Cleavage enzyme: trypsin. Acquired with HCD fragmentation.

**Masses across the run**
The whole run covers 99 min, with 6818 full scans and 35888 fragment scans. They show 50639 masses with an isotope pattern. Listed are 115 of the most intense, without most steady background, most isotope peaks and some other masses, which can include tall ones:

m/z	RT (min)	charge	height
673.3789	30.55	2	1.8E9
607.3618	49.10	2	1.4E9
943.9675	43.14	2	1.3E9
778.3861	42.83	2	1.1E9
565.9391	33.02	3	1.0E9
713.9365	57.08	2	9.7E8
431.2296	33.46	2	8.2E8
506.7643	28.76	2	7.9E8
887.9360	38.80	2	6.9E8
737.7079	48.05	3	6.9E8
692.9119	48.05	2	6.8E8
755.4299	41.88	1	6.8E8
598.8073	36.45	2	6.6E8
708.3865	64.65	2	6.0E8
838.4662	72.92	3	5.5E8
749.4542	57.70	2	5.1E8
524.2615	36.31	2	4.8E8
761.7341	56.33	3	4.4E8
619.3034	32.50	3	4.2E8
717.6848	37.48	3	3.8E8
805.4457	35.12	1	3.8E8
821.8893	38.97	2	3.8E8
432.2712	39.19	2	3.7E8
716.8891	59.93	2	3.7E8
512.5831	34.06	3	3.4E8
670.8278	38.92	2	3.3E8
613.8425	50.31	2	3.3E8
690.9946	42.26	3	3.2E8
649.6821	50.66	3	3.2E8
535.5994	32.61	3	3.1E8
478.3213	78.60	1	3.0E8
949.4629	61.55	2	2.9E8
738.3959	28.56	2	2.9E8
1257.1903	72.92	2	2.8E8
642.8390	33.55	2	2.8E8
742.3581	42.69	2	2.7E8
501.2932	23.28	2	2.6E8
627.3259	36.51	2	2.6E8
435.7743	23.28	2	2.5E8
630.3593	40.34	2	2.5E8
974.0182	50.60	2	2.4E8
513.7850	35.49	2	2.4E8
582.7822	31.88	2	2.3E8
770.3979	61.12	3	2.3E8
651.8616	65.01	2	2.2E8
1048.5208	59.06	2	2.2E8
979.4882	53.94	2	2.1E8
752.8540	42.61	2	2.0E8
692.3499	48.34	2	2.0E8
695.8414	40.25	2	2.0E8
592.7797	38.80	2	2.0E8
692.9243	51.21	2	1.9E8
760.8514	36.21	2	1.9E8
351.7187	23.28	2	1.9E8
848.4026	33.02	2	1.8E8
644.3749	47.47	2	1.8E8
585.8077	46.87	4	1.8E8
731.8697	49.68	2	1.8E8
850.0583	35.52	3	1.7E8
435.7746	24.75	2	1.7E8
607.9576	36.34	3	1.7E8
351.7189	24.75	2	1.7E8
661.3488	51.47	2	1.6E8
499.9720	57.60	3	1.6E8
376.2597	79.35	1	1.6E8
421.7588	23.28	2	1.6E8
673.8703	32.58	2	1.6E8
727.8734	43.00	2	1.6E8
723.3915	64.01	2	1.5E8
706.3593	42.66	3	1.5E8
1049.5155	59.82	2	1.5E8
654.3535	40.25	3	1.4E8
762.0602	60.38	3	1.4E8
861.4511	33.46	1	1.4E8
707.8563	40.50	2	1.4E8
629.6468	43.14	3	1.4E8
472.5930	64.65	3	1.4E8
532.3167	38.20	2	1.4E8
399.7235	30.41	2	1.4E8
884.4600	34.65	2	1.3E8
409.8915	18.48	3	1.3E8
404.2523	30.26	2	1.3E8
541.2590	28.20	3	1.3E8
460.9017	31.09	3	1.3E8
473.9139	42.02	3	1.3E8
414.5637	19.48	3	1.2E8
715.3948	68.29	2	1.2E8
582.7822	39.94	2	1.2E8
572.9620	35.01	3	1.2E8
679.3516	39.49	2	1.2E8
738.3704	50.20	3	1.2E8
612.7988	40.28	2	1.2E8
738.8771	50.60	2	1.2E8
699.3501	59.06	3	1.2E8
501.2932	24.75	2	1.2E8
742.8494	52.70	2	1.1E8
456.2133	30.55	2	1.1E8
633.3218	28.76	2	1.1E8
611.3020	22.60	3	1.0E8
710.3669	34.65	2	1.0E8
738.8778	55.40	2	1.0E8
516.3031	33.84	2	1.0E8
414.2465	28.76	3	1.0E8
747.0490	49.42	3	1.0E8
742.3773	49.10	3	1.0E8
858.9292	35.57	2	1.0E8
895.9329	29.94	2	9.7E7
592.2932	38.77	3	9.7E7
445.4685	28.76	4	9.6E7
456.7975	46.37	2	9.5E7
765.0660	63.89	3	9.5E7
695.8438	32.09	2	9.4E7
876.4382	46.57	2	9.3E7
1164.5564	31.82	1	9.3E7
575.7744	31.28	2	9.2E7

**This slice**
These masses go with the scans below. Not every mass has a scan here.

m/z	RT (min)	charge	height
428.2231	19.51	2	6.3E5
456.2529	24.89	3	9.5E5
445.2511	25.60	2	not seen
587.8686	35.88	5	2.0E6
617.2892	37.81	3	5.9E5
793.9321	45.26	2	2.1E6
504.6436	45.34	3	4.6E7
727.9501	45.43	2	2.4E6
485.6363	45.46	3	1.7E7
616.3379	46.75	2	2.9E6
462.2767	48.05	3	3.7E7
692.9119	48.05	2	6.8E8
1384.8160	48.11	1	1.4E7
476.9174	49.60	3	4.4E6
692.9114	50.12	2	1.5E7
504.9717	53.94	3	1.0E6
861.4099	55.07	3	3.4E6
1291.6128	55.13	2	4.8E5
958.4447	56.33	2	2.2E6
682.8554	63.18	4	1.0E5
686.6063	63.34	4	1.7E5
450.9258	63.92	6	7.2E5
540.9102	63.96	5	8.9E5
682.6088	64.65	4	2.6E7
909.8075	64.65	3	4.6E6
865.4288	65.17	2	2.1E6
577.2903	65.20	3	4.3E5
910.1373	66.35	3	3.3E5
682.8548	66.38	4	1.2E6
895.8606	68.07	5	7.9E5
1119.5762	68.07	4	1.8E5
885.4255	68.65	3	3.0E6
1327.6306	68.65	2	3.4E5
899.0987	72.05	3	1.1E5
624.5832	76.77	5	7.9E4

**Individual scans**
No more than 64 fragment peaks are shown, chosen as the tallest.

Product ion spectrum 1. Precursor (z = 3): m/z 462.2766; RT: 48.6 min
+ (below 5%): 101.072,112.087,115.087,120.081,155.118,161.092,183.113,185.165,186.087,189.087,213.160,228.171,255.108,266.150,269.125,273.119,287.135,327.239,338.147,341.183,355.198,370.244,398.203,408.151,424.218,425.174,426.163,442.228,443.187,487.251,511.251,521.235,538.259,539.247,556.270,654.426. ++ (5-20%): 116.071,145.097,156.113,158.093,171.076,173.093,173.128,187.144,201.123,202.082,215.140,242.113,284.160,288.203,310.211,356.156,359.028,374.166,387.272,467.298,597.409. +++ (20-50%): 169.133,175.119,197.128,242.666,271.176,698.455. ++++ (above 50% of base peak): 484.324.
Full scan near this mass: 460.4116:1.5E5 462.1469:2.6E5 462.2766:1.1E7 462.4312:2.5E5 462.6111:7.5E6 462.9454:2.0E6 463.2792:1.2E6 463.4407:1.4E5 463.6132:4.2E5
What each peak is: 112.09 -> imm. R-NH3; 145.10 -> internal TA-CO; 158.09 -> y1-NH3; 161.09 -> internal ST-CO; 169.13 -> internal PV-CO; 171.08 -> internal ST-H2O; 173.09 -> internal TA; 173.13 -> a2; 175.12 -> y1; 183.11 -> b2-H2O; 185.17 -> internal VL-CO; 186.09 -> internal AN; 187.14 -> internal LT-CO; 189.09 -> internal ST; 197.13 -> internal PV; 201.12 -> b2; 202.08 -> internal NS; 213.16 -> internal VL; 215.14 -> internal LT; 242.67 -> y4++; 255.11 -> internal ANS-H2O; 269.13 -> internal TAN-H2O; 271.18 -> y2-NH3; 273.12 -> internal ANS; 284.16 -> b3-H2O; 287.14 -> internal TAN; 288.20 -> y2; 310.21 -> internal LPV; 355.20 -> b4-H2O; 370.24 -> y3-NH3; 374.17 -> internal STAN; 387.27 -> y3; 467.30 -> y4-NH3; 484.32 -> y4; 487.25 -> b5; 556.27 -> b6-H2O; 597.41 -> y5; 698.46 -> y6
Peptide matches: {"ISTANSLTLPVLR": "99%"}

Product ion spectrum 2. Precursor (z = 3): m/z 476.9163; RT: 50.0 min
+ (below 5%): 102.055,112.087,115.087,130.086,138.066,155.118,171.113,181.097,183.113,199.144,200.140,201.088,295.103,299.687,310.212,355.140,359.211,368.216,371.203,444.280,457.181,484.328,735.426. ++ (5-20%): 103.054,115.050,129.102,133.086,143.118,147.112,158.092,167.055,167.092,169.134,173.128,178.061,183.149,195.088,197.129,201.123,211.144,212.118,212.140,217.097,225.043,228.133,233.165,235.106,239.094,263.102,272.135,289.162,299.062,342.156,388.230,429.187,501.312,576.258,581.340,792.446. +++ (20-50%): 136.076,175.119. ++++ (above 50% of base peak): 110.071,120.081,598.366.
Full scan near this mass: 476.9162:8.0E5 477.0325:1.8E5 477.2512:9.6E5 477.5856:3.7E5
What each peak is: 110.07 -> imm. H; 112.09 -> imm. R-NH3; 115.05 -> b2; 120.08 -> imm. F; 143.12 -> internal GL-CO; 158.09 -> y1-NH3; 167.09 -> internal GH-CO; 171.11 -> internal GL; 175.12 -> y1; 183.15 -> internal PL-CO; 195.09 -> internal GH; 200.14 -> a3; 211.14 -> internal PL; 228.13 -> b3; 235.11 -> internal FD-CO; 263.10 -> internal FD; 272.14 -> y2-NH3; 289.16 -> y2; 299.69 -> y5++; 310.21 -> internal PLV; 342.16 -> internal FGH; 368.22 -> y6++; 371.20 -> y3-NH3; 388.23 -> y3; 457.18 -> internal DFGH; 501.31 -> y4; 581.34 -> y5-NH3; 598.37 -> y5; 735.43 -> y6; 792.45 -> y7
Peptide matches: {"GGLFDFGHPLVNR": "99%"}

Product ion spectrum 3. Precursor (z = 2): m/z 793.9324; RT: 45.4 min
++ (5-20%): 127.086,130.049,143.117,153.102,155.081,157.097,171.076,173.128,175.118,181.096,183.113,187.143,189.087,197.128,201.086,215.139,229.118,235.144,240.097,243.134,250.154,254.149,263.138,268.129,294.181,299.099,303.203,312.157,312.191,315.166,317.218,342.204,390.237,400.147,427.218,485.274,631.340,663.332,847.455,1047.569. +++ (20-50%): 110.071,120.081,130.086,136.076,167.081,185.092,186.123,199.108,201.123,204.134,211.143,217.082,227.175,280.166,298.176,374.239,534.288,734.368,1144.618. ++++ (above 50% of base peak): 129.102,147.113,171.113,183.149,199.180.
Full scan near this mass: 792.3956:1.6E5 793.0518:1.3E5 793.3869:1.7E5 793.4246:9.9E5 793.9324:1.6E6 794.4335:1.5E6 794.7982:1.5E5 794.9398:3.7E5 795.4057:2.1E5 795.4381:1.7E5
What each peak is: 129.10 -> y1-H2O; 130.09 -> y1-NH3; 147.11 -> y1; 199.18 -> a2; 227.18 -> b2; 280.17 -> internal PSL-H2O; 298.18 -> internal PSL; 303.20 -> y3; 342.20 -> b3; 390.24 -> y4; 427.22 -> internal LDTP; 534.29 -> y6; 663.33 -> y7; 734.37 -> y8; 847.46 -> y9; 1047.57 -> y11; 1144.62 -> y12
Peptide matches: {"ILDTPSLLAEGSSGVK": "99%"}

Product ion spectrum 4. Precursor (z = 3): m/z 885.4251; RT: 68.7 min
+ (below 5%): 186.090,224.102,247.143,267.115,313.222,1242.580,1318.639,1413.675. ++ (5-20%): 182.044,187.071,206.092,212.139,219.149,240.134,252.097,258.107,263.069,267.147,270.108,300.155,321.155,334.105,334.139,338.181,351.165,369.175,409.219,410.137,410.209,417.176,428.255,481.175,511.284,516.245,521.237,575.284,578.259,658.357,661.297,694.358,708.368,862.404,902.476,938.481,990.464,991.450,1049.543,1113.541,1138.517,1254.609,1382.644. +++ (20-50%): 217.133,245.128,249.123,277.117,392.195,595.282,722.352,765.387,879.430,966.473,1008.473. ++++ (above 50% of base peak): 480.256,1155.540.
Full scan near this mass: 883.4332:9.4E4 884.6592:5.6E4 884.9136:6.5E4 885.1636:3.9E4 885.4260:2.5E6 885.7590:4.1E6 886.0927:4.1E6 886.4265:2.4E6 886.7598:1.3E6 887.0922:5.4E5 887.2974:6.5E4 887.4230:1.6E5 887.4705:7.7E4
What each peak is: 187.07 -> internal AD; 217.13 -> internal FP-CO; 219.15 -> internal VF-CO; 245.13 -> internal FP; 247.14 -> internal VF; 249.12 -> internal FE-CO; 258.11 -> internal DAA; 263.07 -> internal DM(ox); 277.12 -> internal FE; 300.16 -> internal IAD; 313.22 -> b3; 321.16 -> y2-NH3; 334.11 -> internal ADM(ox); 334.14 -> internal FEG; 338.18 -> y2; 392.20 -> y3-NH3; 409.22 -> y3; 410.14 -> internal DM(ox)F; 410.21 -> b7++; 480.26 -> y4; 481.18 -> internal ADM(ox)F; 511.28 -> b5-CH4SO; 521.24 -> internal PFFE; 575.28 -> b5; 578.26 -> y5-NH3; 595.28 -> y5; 658.36 -> b6-CH4SO; 694.36 -> a6; 708.37 -> y6; 722.35 -> b6; 765.39 -> y7; 862.40 -> y8-NH3; 879.43 -> y8; 902.48 -> b8-CH4SO; 938.48 -> a8; 966.47 -> b8; 990.46 -> y9-H2O; 991.45 -> y9-NH3; 1008.47 -> y9; 1049.54 -> b9-CH4SO; 1113.54 -> b9; 1138.52 -> y10-NH3; 1155.54 -> y10; 1242.58 -> b10; 1254.61 -> y11; 1382.64 -> b12-H2O
Peptide matches: {"KIADM(ox)FPFFEGTVFENGIDAAYR": "99%"}

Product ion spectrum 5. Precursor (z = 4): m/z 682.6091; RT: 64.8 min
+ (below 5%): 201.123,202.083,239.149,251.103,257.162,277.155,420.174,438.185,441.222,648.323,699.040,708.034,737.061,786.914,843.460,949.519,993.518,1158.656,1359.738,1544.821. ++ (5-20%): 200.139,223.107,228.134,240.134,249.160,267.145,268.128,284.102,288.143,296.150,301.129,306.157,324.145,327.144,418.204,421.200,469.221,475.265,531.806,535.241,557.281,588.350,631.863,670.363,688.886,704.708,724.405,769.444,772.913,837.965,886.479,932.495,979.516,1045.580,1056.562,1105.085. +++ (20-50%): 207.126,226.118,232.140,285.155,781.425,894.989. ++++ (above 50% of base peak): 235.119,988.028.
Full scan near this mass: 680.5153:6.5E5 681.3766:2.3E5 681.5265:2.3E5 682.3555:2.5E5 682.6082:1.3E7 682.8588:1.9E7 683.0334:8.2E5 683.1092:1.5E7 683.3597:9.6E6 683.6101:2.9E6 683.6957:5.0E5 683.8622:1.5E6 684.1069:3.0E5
What each peak is: 200.14 -> internal NI-CO; 201.12 -> internal SL; 202.08 -> internal NS; 228.13 -> internal NI; 232.14 -> y2; 235.12 -> internal PH; 249.16 -> internal IY-CO; 257.16 -> a3; 267.15 -> b3-H2O; 268.13 -> b3-NH3; 277.16 -> internal IY; 285.16 -> b3; 296.15 -> internal HW-CO; 301.13 -> internal WN; 306.16 -> internal APH; 324.15 -> internal HW; 418.20 -> y4; 421.20 -> internal PHW; 438.19 -> internal HWN; 469.22 -> internal YAPH; 475.27 -> y8++; 531.81 -> y9++; 535.24 -> internal PHWN; 557.28 -> y5-NH3; 588.35 -> y10++; 631.86 -> y11++; 648.32 -> internal PHWNI; 670.36 -> y6-NH3; 688.89 -> y12++; 704.71 -> y18+++; 724.41 -> y13++; 737.06 -> y19+++; 772.91 -> y14-NH3++; 781.43 -> y14++; 837.97 -> y15++; 886.48 -> y16-NH3++; 894.99 -> y16++; 932.50 -> y8-NH3; 949.52 -> y8; 979.52 -> y17-NH3++; 988.03 -> y17++; 1045.58 -> y9-NH3; 1056.56 -> y18++; 1105.09 -> y19++; 1158.66 -> y10-NH3; 1359.74 -> y12-NH3; 1544.82 -> y14-NH3
Peptide matches: {"NGIYAPHWNINANSLLYVIRGEGR": "99%"}

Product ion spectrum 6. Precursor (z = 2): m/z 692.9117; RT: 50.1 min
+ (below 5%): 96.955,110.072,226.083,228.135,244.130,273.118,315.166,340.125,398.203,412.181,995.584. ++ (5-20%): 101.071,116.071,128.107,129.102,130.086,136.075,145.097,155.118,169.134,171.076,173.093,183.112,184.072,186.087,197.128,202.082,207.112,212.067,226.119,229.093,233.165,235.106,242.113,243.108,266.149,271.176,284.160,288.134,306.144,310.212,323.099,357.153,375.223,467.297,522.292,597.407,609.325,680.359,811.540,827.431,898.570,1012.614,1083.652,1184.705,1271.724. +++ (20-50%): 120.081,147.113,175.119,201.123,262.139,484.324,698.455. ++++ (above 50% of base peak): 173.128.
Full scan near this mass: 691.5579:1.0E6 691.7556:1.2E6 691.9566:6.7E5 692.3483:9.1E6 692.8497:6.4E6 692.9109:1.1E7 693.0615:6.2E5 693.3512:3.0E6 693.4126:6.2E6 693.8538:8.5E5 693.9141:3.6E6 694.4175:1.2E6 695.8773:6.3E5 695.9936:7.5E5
The same neutral mass as scan 1, in a different charge state, but 2 min later. Shared peaks include scan 1's b2, y1, y4, y5 and y6.
What each peak is: 145.10 -> internal TA-CO; 169.13 -> internal PV-CO; 173.09 -> internal TA; 173.13 -> a2; 175.12 -> y1; 183.11 -> b2-H2O; 184.07 -> internal NS-H2O; 186.09 -> internal AN; 197.13 -> internal PV; 201.12 -> b2; 202.08 -> internal NS; 271.18 -> y2-NH3; 273.12 -> internal ANS; 284.16 -> b3-H2O; 310.21 -> internal LPV; 467.30 -> y4-NH3; 484.32 -> y4; 597.41 -> y5; 698.46 -> y6; 811.54 -> y7; 898.57 -> y8; 995.58 -> y9-NH3; 1012.61 -> y9; 1083.65 -> y10; 1184.71 -> y11; 1271.72 -> y12
Peptide matches: {"ISTANSLTLPVLR": "99%"}
Probably co-isolated: SLNNQFASFIDK (2+), giving 147.11 -> y1; 262.14 -> y2; 315.17 -> b3; 375.22 -> y3; 522.29 -> y4; 609.33 -> y5; 680.36 -> y6; 827.43 -> y7

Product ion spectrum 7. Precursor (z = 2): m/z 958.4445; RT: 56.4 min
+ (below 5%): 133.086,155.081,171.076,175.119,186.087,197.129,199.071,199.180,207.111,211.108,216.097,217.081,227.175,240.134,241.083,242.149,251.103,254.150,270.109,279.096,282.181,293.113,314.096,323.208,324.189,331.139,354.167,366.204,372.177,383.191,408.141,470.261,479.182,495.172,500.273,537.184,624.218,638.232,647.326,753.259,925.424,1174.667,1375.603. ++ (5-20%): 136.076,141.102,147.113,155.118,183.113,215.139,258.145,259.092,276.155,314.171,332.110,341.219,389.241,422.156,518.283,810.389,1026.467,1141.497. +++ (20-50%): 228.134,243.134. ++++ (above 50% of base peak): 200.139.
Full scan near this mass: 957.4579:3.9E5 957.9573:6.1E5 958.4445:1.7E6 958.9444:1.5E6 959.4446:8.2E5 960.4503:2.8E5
What each peak is: 136.08 -> imm. Y; 147.11 -> y1; 199.07 -> internal N(deam)T-H2O; 199.18 -> internal IL-CO; 200.14 -> a2; 211.11 -> b2-NH3; 215.14 -> internal LE-CO; 217.08 -> internal N(deam)T; 227.18 -> internal IL; 228.13 -> b2; 241.08 -> internal EE-H2O; 243.13 -> internal LE; 251.10 -> internal DY-CO; 258.15 -> y2-H2O; 259.09 -> internal EE; 276.16 -> y2; 279.10 -> internal DY; 293.11 -> internal YE; 314.10 -> internal N(deam)TD-H2O; 314.17 -> internal LEA; 323.21 -> b3-H2O; 324.19 -> b3-NH3; 332.11 -> internal N(deam)TD; 341.22 -> b3; 354.17 -> internal EEI-H2O; 372.18 -> internal EEI; 389.24 -> y3; 408.14 -> internal DYE; 422.16 -> internal YEE; 470.26 -> b4; 495.17 -> internal N(deam)TDY; 500.27 -> y4-H2O; 518.28 -> y4; 537.18 -> internal DYEE; 647.33 -> y5; 810.39 -> y6; 925.42 -> y7; 1026.47 -> y8; 1141.50 -> y9; 1375.60 -> y11
Peptide matches: {"NILEASFN(deam)TDYEEIEK": "99%"}

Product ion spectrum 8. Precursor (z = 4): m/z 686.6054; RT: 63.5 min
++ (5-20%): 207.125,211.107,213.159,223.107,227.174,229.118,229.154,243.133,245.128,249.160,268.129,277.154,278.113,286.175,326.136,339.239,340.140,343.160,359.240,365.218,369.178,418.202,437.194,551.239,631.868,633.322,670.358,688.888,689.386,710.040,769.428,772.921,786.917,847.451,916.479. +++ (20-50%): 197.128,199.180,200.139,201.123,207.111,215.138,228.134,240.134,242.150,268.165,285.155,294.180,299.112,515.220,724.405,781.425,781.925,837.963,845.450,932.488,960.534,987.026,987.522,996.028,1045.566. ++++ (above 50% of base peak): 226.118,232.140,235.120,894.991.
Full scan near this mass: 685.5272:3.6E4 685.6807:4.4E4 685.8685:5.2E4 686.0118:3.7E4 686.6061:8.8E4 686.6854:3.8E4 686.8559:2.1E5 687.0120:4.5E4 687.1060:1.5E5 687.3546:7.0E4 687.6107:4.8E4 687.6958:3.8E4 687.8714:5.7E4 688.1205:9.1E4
What each peak is: 232.14 -> y2; 268.13 -> b3-NH3; 285.16 -> b3; 418.20 -> y4; 437.19 -> internal PHW(ox); 551.24 -> internal PHW(ox)N; 631.87 -> y11++; 670.36 -> y6-NH3; 688.89 -> y12++; 689.39 -> y12++ M+1; 710.04 -> y18+++; 724.41 -> y13++; 769.43 -> y7-NH3; 772.92 -> y14-NH3++; 781.43 -> y14++; 781.93 -> y14++ M+1; 837.96 -> y15++; 894.99 -> y16++; 932.49 -> y8-NH3; 987.03 -> y17-H2O++; 987.52 -> y17-NH3++; 996.03 -> y17++; 1045.57 -> y9-NH3
Peptide matches: {"NGIYAPHW(ox)NINANSLLYVIRGEGR": "40%"}

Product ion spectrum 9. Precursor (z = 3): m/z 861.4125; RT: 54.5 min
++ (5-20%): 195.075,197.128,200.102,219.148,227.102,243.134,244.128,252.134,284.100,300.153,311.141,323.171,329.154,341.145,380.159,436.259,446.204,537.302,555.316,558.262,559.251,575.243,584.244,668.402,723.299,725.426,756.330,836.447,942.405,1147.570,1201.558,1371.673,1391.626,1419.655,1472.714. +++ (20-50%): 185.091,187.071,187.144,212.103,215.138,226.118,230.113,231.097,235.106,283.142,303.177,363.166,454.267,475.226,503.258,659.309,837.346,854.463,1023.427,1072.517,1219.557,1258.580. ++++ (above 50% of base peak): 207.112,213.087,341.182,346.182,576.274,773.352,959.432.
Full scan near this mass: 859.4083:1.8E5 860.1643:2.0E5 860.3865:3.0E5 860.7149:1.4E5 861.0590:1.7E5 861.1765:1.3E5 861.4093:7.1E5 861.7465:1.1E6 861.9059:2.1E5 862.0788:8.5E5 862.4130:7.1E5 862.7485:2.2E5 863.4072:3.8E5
What each peak is: 207.11 -> a2; 235.11 -> b2; 300.15 -> internal LGE; 329.15 -> y3-NH3; 341.18 -> internal PDK; 346.18 -> y3; 363.17 -> b3; 446.20 -> b4-H2O; 454.27 -> internal PDKL; 475.23 -> y4; 555.32 -> internal PDKLT; 558.26 -> y5-H2O; 559.25 -> y5-NH3; 575.24 -> b5-H2O; 576.27 -> y5; 659.31 -> y6-CH4SO; 723.30 -> y6; 773.35 -> y7-CH4SO; 837.35 -> y7; 959.43 -> y8-CH4SO; 1023.43 -> y8; 1072.52 -> y9-CH4SO; 1147.57 -> b10; 1201.56 -> y21-NH3++; 1258.58 -> y11-CH4SO; 1472.71 -> y13-CH4SO
Peptide matches: {"YAQTEPDKLTLGEIWNM(ox)TEGNR": "90%"}

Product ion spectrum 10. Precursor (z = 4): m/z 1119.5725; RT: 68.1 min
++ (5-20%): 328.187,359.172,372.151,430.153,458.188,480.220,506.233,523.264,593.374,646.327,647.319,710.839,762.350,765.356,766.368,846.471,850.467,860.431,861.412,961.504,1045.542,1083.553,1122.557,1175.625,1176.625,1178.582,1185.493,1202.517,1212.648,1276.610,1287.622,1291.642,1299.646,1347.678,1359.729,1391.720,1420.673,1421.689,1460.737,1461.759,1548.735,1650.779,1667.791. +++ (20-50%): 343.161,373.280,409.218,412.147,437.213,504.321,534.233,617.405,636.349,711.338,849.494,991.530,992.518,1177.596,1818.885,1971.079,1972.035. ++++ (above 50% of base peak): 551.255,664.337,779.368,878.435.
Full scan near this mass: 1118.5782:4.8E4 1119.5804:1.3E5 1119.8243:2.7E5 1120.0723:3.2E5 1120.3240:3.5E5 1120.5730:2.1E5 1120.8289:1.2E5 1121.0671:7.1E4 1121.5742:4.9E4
What each peak is: 328.19 -> internal IDV; 343.16 -> internal NID; 359.17 -> internal PNF; 372.15 -> internal NEQ; 373.28 -> y3; 409.22 -> a4; 430.15 -> internal EGNE; 437.21 -> b4; 458.19 -> internal LDND; 480.22 -> internal HNID; 504.32 -> y4; 523.26 -> a5; 534.23 -> b5-NH3; 551.26 -> b5; 617.41 -> y5; 636.35 -> a6; 646.33 -> b12++; 647.32 -> b6-NH3; 664.34 -> b6; 710.84 -> b13++; 711.34 -> b13++ M+1; 762.35 -> b7-NH3; 766.37 -> b14-NH3++; 779.37 -> b7; 846.47 -> y7; 860.43 -> b8-H2O; 861.41 -> b8-NH3; 878.44 -> b8; 961.50 -> y8; 991.53 -> b9; 1175.63 -> y10; 1176.63 -> y10 M+1; 1177.60 -> b11; 1291.64 -> b12; 1420.67 -> b13; 1460.74 -> y13; 1548.74 -> b14; 1818.89 -> y16
Peptide matches: {"LGEHNIDVLEGNEQFINAAKIITHPNFNGNTLDNDIMLIK": "90%"}

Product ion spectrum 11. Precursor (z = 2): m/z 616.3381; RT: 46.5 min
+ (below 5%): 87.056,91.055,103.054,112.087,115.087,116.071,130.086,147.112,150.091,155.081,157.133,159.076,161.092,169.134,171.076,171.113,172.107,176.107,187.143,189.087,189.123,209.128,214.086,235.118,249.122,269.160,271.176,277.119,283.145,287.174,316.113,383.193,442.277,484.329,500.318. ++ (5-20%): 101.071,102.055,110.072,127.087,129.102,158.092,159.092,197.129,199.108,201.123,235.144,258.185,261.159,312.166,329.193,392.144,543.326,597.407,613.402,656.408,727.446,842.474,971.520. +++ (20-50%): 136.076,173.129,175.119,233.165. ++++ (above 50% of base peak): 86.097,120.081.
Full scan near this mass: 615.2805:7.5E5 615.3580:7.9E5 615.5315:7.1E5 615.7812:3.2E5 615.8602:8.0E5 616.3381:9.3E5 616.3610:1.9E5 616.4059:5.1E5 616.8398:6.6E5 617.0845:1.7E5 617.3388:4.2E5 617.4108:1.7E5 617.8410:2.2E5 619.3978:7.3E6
What each peak is: 86.10 -> imm. L/I; 102.06 -> imm. E; 112.09 -> imm. R-NH3; 120.08 -> imm. F; 127.09 -> internal PG-CO; 155.08 -> internal PG; 158.09 -> y1-NH3; 175.12 -> y1; 233.17 -> a2; 249.12 -> internal FE-CO; 261.16 -> b2; 277.12 -> internal FE; 312.17 -> y3-NH3; 316.11 -> internal EDA; 329.19 -> y3; 392.14 -> internal FED; 442.28 -> y4; 543.33 -> y5; 656.41 -> y6; 727.45 -> y7; 842.47 -> y8; 971.52 -> y9
Peptide matches: {"IFEDAITIPGR": "99%"}

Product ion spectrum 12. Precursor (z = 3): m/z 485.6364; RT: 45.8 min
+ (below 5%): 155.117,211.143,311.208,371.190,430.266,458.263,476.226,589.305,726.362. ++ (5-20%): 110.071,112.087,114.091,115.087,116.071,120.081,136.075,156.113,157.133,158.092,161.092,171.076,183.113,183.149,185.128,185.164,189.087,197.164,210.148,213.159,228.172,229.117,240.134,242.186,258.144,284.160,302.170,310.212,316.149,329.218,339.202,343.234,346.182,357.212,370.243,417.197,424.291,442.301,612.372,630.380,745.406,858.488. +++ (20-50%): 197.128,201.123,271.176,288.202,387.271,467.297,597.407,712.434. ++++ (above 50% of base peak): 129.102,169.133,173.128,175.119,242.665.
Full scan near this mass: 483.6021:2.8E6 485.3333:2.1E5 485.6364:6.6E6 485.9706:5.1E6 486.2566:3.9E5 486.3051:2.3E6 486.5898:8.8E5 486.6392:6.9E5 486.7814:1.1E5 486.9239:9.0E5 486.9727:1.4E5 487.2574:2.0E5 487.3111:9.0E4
What each peak is: 112.09 -> imm. R-NH3; 158.09 -> y1-NH3; 161.09 -> internal TS-CO; 169.13 -> internal PV-CO; 171.08 -> internal TS-H2O; 173.13 -> internal TV-CO; 175.12 -> y1; 183.11 -> internal TV-H2O; 183.15 -> internal LP-CO; 185.16 -> internal VL-CO; 189.09 -> internal TS; 197.13 -> internal PV; 201.12 -> internal TV; 211.14 -> internal LP; 213.16 -> internal VL; 229.12 -> internal LD; 242.19 -> b2; 242.67 -> y4++; 271.18 -> y2-NH3; 284.16 -> internal TVT-H2O; 288.20 -> y2; 302.17 -> internal TVT; 310.21 -> internal LPV; 311.21 -> internal KTV-H2O; 316.15 -> internal SLD; 329.22 -> internal KTV; 343.23 -> b3; 370.24 -> y3-NH3; 387.27 -> y3; 417.20 -> internal TSLD; 424.29 -> b4-H2O; 430.27 -> internal KTVT; 442.30 -> b4; 467.30 -> y4-NH3; 597.41 -> y5; 612.37 -> b6-H2O; 630.38 -> b6; 712.43 -> y6; 858.49 -> b8
Peptide matches: {"IKTVTSLDLPVLR": "98%"}

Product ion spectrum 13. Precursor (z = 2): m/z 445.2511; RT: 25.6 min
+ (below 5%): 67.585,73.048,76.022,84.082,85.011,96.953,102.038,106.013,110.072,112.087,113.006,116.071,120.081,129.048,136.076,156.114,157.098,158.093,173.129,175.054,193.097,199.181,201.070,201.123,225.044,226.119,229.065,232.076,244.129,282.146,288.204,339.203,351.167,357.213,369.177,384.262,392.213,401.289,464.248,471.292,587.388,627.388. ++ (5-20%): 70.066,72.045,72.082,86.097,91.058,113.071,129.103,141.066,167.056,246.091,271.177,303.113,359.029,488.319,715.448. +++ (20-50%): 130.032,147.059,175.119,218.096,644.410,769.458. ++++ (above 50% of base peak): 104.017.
What each peak is: 72.08 -> imm. V; 86.10 -> imm. L/I; 112.09 -> imm. R-NH3; 147.06 -> a1; 158.09 -> y1-NH3; 175.12 -> y1; 218.10 -> a2; 226.12 -> internal GVS-H2O; 244.13 -> internal GVS; 246.09 -> b2; 271.18 -> y2-NH3; 288.20 -> y2; 303.11 -> b3; 357.21 -> internal GVSL; 384.26 -> y3-NH3; 401.29 -> y3; 471.29 -> y4-NH3; 488.32 -> y4; 587.39 -> y5; 627.39 -> y6-NH3; 644.41 -> y6; 715.45 -> y7
Peptide matches: {"C(pam)AGVSLIR": "90%"}

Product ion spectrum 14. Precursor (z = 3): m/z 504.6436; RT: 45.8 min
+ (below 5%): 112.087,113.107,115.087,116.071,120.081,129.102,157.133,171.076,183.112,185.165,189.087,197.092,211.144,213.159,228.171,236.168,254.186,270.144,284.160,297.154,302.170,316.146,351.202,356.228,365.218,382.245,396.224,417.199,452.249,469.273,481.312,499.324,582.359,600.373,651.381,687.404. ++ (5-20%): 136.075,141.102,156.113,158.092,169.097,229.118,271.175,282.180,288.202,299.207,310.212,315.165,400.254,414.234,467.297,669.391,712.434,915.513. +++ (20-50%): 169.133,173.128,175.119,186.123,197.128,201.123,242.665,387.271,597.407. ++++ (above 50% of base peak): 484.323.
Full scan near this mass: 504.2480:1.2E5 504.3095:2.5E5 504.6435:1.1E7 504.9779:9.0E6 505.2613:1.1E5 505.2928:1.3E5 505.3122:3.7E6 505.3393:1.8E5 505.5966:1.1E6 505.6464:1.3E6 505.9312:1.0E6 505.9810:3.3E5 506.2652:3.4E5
What each peak is: 112.09 -> imm. R-NH3; 141.10 -> b2-H2O++; 158.09 -> y1-NH3; 169.13 -> internal PV-CO; 171.08 -> internal TS-H2O; 173.13 -> internal TV-CO; 175.12 -> y1; 183.11 -> internal TV-H2O; 185.17 -> internal VL-CO; 189.09 -> internal TS; 197.13 -> internal PV; 201.12 -> internal TV; 211.14 -> internal LP; 213.16 -> internal VL; 229.12 -> internal LD; 242.67 -> y4++; 271.18 -> y2-NH3; 282.18 -> b2-NH3; 284.16 -> internal TVT-H2O; 288.20 -> y2; 299.21 -> b2; 302.17 -> internal TVT; 310.21 -> internal LPV; 382.25 -> b3-H2O; 387.27 -> y3; 400.25 -> b3; 417.20 -> internal TSLD; 467.30 -> y4-NH3; 481.31 -> b4-H2O; 484.32 -> y4; 499.32 -> b4; 582.36 -> b5-H2O; 597.41 -> y5; 600.37 -> b5; 669.39 -> b6-H2O; 687.40 -> b6; 712.43 -> y6; 915.51 -> b8
Peptide matches: {"(cam)-IKTVTSLDLPVLR": "45%", "IK(cam)TVTSLDLPVLR": "30%"}
The doubt is over which residue is modified.

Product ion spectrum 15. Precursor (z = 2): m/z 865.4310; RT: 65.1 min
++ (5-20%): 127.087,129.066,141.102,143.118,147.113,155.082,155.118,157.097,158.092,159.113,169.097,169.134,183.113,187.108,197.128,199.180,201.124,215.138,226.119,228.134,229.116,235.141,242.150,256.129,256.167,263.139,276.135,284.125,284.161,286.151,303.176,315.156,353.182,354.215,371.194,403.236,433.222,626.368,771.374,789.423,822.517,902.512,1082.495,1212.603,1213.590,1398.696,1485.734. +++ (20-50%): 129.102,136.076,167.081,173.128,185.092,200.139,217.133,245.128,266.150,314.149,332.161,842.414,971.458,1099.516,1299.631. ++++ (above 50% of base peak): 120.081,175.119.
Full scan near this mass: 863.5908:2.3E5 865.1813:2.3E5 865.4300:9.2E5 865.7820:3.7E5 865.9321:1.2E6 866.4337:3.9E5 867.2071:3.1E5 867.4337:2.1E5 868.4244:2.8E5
What each peak is: 120.08 -> imm. F; 157.10 -> internal PS-CO; 158.09 -> y1-NH3; 159.11 -> internal SV-CO; 167.08 -> internal PS-H2O; 169.10 -> internal SV-H2O; 173.13 -> internal SL-CO; 175.12 -> y1; 183.11 -> internal SL-H2O; 185.09 -> internal PS; 187.11 -> internal SV; 201.12 -> internal SL; 217.13 -> a2; 242.15 -> internal LQ; 245.13 -> b2; 266.15 -> internal PSV-H2O; 276.14 -> internal FQ; 284.16 -> internal PSV; 286.15 -> y2-NH3; 303.18 -> y2; 314.15 -> b3-H2O; 332.16 -> b3; 353.18 -> internal LQE-H2O; 371.19 -> internal LQE; 433.22 -> y3-NH3; 771.37 -> y6; 842.41 -> y7; 971.46 -> y8; 1082.50 -> y9-NH3; 1099.52 -> y9; 1212.60 -> y10; 1299.63 -> y11; 1398.70 -> y12; 1485.73 -> y13
Peptide matches: {"FPSVSLQEASSFFQR": "99%"}

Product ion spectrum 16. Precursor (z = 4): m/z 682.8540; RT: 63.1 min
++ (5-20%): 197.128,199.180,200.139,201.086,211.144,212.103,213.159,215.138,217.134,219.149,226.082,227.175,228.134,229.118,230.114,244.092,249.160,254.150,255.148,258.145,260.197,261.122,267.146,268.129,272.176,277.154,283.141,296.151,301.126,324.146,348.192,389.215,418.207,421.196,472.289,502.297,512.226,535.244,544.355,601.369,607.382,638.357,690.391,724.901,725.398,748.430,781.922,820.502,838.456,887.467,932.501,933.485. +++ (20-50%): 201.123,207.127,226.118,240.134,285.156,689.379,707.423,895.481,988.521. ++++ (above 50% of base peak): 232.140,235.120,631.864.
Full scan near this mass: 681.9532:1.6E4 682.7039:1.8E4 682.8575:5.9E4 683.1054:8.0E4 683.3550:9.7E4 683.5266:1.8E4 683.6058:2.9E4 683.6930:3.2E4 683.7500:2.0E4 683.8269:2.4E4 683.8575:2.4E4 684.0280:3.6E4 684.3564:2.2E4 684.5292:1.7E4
Against scan 5, the neutral mass is about 0.98 Da heavier. The peaks in common include that scan's b3, y2, y4 and y11++. Shifted by that mass, divided by the ion's charge: scan 5's y12++ to 689.38, y13++ to 724.90, y14++ to 781.92, y15++ to 838.46, y16++ to 895.48.
What each peak is: 226.08 -> internal GEG-H2O; 232.14 -> y2; 244.09 -> internal GEG; 267.15 -> b3-H2O; 268.13 -> b3-NH3; 285.16 -> b3; 348.19 -> internal IYA; 418.21 -> y4; 421.20 -> internal PHW; 535.24 -> internal PHWN; 631.86 -> y11++; 689.38 -> y12++; 724.90 -> y13++; 725.40 -> y13++ M+1; 781.92 -> y14++; 838.46 -> y15++; 895.48 -> y16++; 932.50 -> y8-NH3; 988.52 -> y17++
Peptide matches: {"NGIYAPHWNINAN(deam)SLLYVIRGEGR": "90%"}

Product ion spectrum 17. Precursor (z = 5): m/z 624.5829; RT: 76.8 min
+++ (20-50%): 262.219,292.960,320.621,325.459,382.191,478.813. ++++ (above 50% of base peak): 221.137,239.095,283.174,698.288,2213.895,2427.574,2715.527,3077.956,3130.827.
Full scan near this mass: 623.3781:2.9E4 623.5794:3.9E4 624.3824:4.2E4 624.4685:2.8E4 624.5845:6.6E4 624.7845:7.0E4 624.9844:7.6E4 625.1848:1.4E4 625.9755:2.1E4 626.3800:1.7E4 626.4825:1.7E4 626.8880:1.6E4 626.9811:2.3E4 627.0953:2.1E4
What each peak is: -
Peptide matches: no confident match

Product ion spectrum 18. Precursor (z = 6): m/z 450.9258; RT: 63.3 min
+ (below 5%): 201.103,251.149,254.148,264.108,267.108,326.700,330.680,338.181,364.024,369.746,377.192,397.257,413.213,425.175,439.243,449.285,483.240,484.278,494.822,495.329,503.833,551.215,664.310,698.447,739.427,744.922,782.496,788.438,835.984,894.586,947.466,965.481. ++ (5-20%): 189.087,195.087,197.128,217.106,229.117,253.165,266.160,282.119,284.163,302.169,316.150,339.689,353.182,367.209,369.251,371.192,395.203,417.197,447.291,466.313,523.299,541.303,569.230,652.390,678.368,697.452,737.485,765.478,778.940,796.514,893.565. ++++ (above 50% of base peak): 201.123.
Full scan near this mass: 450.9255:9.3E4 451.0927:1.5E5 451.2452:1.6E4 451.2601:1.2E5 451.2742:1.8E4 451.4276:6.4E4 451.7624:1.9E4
What each peak is: 189.09 -> internal TS; 195.09 -> internal HG; 197.13 -> internal PV; 201.12 -> b2; 229.12 -> internal LD; 251.15 -> internal LH; 264.11 -> internal HGS-H2O; 266.16 -> y2-H2O; 267.11 -> internal EH; 282.12 -> internal HGS; 284.16 -> b3-H2O; 302.17 -> b3; 316.15 -> internal SLD; 330.68 -> y6-H2O++; 338.18 -> internal SLH; 339.69 -> y6++; 371.19 -> b4-H2O; 395.20 -> y7-H2O++; 397.26 -> y3; 417.20 -> internal TSLD; 425.18 -> internal SAEH; 466.31 -> internal PVLR; 483.24 -> y9++; 484.28 -> y4; 523.30 -> y5-H2O; 541.30 -> y5; 652.39 -> internal PVLRW; 678.37 -> y6; 739.43 -> b13-NH3++; 765.48 -> internal PVLRWL; 947.47 -> y9-H2O; 965.48 -> y9
Peptide matches: {"TVTSLDLPVLRWLKLSAEHGSLHK": "90%"}

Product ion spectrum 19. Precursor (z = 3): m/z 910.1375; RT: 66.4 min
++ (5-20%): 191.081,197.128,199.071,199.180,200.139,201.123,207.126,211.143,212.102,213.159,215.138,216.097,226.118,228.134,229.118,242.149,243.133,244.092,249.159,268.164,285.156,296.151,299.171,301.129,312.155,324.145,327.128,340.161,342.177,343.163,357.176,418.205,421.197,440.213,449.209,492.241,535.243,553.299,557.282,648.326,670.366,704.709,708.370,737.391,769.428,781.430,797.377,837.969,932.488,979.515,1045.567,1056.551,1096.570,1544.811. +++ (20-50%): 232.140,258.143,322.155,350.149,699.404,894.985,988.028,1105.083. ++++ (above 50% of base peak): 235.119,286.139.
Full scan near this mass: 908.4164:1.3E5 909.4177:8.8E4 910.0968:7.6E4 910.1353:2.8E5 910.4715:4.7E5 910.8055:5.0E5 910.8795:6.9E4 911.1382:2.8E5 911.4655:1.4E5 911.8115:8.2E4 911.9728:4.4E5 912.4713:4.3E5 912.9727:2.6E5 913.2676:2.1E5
Relative to scan 5, this peptide measures about 0.98 Da heavier. Recurring here: that scan's y2, y4, y14++, y15++, y16++, y17++, y18++ and y19++. Shifted by that mass: that scan's b3 to 286.14.
What each peak is: 232.14 -> y2; 244.09 -> internal GEG; 258.14 -> a3; 286.14 -> b3; 299.17 -> internal INA; 342.18 -> internal NIN; 418.21 -> y4; 421.20 -> internal PHW; 449.21 -> b4; 535.24 -> internal PHWN; 557.28 -> y5-NH3; 648.33 -> internal PHWNI; 670.37 -> y6-NH3; 769.43 -> y7-NH3; 781.43 -> y14++; 837.97 -> y15++; 894.99 -> y16++; 932.49 -> y8-NH3; 979.52 -> y17-NH3++; 988.03 -> y17++; 1045.57 -> y9-NH3; 1056.55 -> y18++; 1096.57 -> y19-NH3++; 1105.08 -> y19++; 1544.81 -> y14-NH3
Peptide matches: {"N(deam)GIYAPHWNINANSLLYVIRGEGR": "85%"}

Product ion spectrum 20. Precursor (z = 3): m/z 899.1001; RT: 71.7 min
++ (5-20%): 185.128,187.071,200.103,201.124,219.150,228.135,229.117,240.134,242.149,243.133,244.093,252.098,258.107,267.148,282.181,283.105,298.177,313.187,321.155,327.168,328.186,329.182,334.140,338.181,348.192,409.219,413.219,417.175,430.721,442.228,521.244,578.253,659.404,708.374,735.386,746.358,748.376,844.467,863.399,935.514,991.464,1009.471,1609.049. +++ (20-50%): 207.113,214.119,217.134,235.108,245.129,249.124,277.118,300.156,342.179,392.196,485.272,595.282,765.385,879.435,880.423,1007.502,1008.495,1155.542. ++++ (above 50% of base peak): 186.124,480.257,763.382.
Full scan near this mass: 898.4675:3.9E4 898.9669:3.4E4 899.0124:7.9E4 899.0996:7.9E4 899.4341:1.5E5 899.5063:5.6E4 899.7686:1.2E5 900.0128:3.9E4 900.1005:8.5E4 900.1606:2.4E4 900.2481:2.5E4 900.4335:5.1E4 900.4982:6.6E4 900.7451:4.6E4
Compared with scan 4, the neutral mass is about 41.02 Da heavier. Recurring here: scan 4's y2, y3, y4, y5, y6, y7, y8 and y10. Shifted by that mass, divided by the ion's charge: scan 4's b6 to 763.38, b7++ to 430.72, b8 to 1007.50.
What each peak is: 185.13 -> internal IA; 186.12 -> b1; 187.07 -> internal AD; 201.12 -> internal TV; 207.11 -> internal AY-CO; 217.13 -> internal FP-CO; 229.12 -> internal ID; 235.11 -> internal AY; 244.09 -> internal EN; 245.13 -> internal FP; 249.12 -> internal FE-CO; 258.11 -> internal DAA; 277.12 -> internal FE; 282.18 -> b2-NH3; 300.16 -> internal IAD; 321.16 -> y2-NH3; 334.14 -> internal FEG; 338.18 -> y2; 348.19 -> internal TVF; 392.20 -> y3-NH3; 409.22 -> y3; 430.72 -> b7++; 480.26 -> y4; 485.27 -> b4; 578.25 -> y5-NH3; 595.28 -> y5; 708.37 -> y6; 735.39 -> a6; 746.36 -> b6-NH3; 763.38 -> b6; 765.39 -> y7; 879.44 -> y8; 1007.50 -> b8; 1155.54 -> y10
Peptide matches: {"(cam)-KIADMFPFFEGTVFENGIDAAYR": "55%", "K(cam)IADMFPFFEGTVFENGIDAAYR": "30%"}
The doubt is over which residue is modified.

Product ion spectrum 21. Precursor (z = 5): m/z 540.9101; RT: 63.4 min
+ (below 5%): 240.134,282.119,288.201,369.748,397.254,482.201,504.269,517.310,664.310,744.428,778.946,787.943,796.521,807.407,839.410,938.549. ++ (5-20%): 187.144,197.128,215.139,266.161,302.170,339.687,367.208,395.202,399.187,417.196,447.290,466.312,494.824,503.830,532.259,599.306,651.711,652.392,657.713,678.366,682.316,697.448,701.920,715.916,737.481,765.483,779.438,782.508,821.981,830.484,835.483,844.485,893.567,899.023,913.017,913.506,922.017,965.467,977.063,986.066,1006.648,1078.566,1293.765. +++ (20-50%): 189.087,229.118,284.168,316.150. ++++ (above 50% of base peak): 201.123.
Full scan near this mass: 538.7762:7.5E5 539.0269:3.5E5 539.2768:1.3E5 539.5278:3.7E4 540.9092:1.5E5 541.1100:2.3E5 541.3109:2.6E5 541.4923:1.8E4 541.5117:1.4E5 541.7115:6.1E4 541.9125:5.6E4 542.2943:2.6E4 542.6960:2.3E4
The same neutral mass as scan 18, at another charge and at about the same time. Recurring here: that scan's b2, b3, y3, y6 and y6++.
What each peak is: 201.12 -> b2; 266.16 -> y2-H2O; 282.12 -> internal HGS; 284.17 -> y2; 302.17 -> b3; 316.15 -> internal SLD; 339.69 -> y6++; 395.20 -> y7-H2O++; 397.25 -> y3; 417.20 -> internal TSLD; 466.31 -> internal PVLR; 599.31 -> b6-H2O; 652.39 -> internal PVLRW; 657.71 -> y17+++; 678.37 -> y6; 807.41 -> y7; 938.55 -> b17-H2O++; 977.06 -> y17-H2O++; 986.07 -> y17++; 1078.57 -> y10
Peptide matches: {"TVTSLDLPVLRWLKLSAEHGSLHK": "90%"}

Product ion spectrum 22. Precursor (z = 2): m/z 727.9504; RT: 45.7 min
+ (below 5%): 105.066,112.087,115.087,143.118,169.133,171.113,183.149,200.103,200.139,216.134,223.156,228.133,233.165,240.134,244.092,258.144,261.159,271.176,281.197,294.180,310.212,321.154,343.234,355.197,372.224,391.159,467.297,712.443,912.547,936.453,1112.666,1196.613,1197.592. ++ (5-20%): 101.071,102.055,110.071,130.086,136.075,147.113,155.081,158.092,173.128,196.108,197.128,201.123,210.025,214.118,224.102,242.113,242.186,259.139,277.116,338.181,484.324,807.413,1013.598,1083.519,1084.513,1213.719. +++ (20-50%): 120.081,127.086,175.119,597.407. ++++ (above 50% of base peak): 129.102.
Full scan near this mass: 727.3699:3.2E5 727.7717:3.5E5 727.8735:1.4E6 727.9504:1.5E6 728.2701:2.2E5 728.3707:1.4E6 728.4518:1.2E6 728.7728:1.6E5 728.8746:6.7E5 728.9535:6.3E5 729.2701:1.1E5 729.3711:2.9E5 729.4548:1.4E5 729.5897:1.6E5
The same neutral mass as scan 12, in a different charge state and at about the same time. The peaks in common include that scan's b2, b3, y1 and y5.
What each peak is: 112.09 -> imm. R-NH3; 158.09 -> y1-NH3; 175.12 -> y1; 242.19 -> b2; 271.18 -> y2-NH3; 310.21 -> internal LPV; 343.23 -> b3; 467.30 -> y4-NH3; 484.32 -> y4; 597.41 -> y5; 912.55 -> y8; 1013.60 -> y9; 1112.67 -> y10; 1213.72 -> y11
Peptide matches: {"IKTVTSLDLPVLR": "98%"}

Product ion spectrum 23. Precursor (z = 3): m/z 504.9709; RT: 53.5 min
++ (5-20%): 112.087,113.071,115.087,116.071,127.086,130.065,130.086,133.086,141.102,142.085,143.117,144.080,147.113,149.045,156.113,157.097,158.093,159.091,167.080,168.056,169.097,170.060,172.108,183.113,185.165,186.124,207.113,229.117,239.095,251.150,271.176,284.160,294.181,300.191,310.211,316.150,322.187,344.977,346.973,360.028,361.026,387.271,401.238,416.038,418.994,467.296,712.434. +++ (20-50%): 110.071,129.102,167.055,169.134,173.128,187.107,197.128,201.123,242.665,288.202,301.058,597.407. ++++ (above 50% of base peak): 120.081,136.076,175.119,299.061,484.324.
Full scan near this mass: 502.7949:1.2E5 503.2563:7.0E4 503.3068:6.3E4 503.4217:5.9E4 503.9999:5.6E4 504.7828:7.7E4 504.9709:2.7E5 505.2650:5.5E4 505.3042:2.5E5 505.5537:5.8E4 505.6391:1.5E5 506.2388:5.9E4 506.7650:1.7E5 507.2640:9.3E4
Against scan 12, the neutral mass is about 58.00 Da heavier. Recurring here: that scan's y1, y2, y3, y4++, y5 and y6. Shifted by that mass: that scan's b2 to 300.19, b3 to 401.24.
What each peak is: 112.09 -> imm. R-NH3; 142.09 -> b2-NH3++; 158.09 -> y1-NH3; 175.12 -> y1; 201.12 -> b3++; 242.67 -> y4++; 271.18 -> y2-NH3; 288.20 -> y2; 300.19 -> b2; 310.21 -> internal LPV; 316.15 -> internal SLD; 387.27 -> y3; 401.24 -> b3; 467.30 -> y4-NH3; 484.32 -> y4; 597.41 -> y5; 712.43 -> y6
Peptide matches: {"IK(cm)TVTSLDLPVLR": "65%", "(cm)-IKTVTSLDLPVLR": "5%"}
The doubt is over which residue is modified.

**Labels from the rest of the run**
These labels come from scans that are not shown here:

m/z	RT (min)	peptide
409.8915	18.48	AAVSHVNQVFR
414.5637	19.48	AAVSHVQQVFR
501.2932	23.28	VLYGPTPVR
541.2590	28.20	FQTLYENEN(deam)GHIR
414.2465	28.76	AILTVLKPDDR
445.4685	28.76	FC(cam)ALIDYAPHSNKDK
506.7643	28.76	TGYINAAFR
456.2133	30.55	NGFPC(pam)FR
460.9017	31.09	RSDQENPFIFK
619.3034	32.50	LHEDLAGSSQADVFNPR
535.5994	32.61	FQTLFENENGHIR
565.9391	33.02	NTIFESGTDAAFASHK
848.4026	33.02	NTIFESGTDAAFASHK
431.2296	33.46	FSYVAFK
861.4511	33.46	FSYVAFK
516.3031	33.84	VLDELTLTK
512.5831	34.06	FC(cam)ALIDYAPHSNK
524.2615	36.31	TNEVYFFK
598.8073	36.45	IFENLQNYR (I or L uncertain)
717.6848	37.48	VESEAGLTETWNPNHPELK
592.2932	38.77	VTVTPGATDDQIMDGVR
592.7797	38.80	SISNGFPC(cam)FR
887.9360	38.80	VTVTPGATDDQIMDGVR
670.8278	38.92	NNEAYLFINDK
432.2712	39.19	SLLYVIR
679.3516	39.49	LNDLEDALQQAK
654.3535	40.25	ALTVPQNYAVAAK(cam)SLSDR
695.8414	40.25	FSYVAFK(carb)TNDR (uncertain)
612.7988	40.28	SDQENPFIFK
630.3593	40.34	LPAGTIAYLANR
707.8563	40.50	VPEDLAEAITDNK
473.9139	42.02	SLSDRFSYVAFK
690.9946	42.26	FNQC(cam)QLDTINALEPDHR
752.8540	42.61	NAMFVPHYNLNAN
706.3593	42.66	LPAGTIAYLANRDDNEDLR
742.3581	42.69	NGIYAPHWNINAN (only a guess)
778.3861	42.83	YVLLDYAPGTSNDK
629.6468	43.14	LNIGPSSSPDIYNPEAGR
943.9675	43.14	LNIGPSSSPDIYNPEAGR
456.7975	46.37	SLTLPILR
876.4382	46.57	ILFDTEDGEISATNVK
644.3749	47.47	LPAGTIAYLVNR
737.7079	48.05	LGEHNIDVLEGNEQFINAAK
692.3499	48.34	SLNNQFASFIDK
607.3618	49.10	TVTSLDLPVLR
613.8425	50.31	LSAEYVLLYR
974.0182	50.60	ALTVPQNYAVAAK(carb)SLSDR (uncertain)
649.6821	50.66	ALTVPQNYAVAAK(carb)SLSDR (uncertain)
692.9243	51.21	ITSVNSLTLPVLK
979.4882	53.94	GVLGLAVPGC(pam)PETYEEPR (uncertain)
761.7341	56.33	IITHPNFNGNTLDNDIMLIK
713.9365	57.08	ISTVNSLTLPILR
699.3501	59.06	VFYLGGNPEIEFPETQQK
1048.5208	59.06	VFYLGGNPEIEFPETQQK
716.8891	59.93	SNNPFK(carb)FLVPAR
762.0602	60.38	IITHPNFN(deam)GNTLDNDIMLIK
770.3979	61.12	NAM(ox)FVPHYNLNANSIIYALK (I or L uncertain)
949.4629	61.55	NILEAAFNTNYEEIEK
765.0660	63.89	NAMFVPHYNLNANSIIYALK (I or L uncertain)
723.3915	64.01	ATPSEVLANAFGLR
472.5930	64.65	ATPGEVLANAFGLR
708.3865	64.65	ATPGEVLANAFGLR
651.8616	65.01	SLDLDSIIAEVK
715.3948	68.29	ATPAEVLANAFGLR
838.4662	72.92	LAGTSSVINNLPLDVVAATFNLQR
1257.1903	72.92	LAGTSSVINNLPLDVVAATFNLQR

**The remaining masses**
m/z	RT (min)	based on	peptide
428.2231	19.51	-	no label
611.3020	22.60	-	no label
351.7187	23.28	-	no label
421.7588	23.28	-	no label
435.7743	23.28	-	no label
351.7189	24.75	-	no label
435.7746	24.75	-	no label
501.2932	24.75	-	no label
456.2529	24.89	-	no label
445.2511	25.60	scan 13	C(pam)AGVSLIR
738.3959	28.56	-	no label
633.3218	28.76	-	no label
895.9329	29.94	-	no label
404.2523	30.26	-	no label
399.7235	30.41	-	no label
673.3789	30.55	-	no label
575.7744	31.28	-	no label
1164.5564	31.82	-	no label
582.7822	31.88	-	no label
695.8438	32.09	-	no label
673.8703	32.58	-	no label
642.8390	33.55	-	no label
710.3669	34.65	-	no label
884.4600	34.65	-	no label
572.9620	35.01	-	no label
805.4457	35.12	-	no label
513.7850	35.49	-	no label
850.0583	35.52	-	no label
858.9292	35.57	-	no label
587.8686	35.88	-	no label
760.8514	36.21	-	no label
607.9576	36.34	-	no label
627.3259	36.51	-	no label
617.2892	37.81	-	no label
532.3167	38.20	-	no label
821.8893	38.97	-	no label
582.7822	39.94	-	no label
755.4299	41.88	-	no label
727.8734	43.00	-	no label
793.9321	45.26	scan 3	ILDTPSLLAEGSSGVK
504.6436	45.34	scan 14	(cam)-IKTVTSLDLPVLR (only a guess)
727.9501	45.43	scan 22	IKTVTSLDLPVLR
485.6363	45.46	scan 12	IKTVTSLDLPVLR
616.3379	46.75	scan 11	IFEDAITIPGR
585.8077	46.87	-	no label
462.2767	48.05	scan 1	ISTANSLTLPVLR
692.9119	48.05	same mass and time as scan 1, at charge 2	ISTANSLTLPVLR
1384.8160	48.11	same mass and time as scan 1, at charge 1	ISTANSLTLPVLR
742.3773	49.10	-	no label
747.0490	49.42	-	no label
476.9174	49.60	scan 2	GGLFDFGHPLVNR
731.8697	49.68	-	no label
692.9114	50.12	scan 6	ISTANSLTLPVLR
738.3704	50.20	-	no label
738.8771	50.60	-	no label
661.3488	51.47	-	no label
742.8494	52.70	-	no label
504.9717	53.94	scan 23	IK(cm)TVTSLDLPVLR (uncertain)
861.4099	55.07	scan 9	YAQTEPDKLTLGEIWNM(ox)TEGNR
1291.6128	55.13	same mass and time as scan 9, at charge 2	YAQTEPDKLTLGEIWNM(ox)TEGNR
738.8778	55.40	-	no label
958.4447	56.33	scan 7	NILEASFN(deam)TDYEEIEK
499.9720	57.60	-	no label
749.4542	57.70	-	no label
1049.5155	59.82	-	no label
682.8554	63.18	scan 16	NGIYAPHWNINAN(deam)SLLYVIRGEGR
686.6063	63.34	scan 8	NGIYAPHW(ox)NINANSLLYVIRGEGR (only a guess)
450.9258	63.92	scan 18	TVTSLDLPVLRWLKLSAEHGSLHK
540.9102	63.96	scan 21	TVTSLDLPVLRWLKLSAEHGSLHK
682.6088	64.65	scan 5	NGIYAPHWNINANSLLYVIRGEGR
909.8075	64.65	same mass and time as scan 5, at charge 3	NGIYAPHWNINANSLLYVIRGEGR
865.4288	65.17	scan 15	FPSVSLQEASSFFQR
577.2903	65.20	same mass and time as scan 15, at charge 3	FPSVSLQEASSFFQR
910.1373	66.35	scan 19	N(deam)GIYAPHWNINANSLLYVIRGEGR
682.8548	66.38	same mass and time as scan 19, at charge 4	N(deam)GIYAPHWNINANSLLYVIRGEGR
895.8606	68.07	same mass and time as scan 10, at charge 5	LGEHNIDVLEGNEQFINAAKIITHPNFNGNTLDNDIMLIK
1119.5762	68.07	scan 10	LGEHNIDVLEGNEQFINAAKIITHPNFNGNTLDNDIMLIK
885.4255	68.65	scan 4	KIADM(ox)FPFFEGTVFENGIDAAYR
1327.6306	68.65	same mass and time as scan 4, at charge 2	KIADM(ox)FPFFEGTVFENGIDAAYR
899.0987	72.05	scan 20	(cam)-KIADMFPFFEGTVFENGIDAAYR (site uncertain)
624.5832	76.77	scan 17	no label
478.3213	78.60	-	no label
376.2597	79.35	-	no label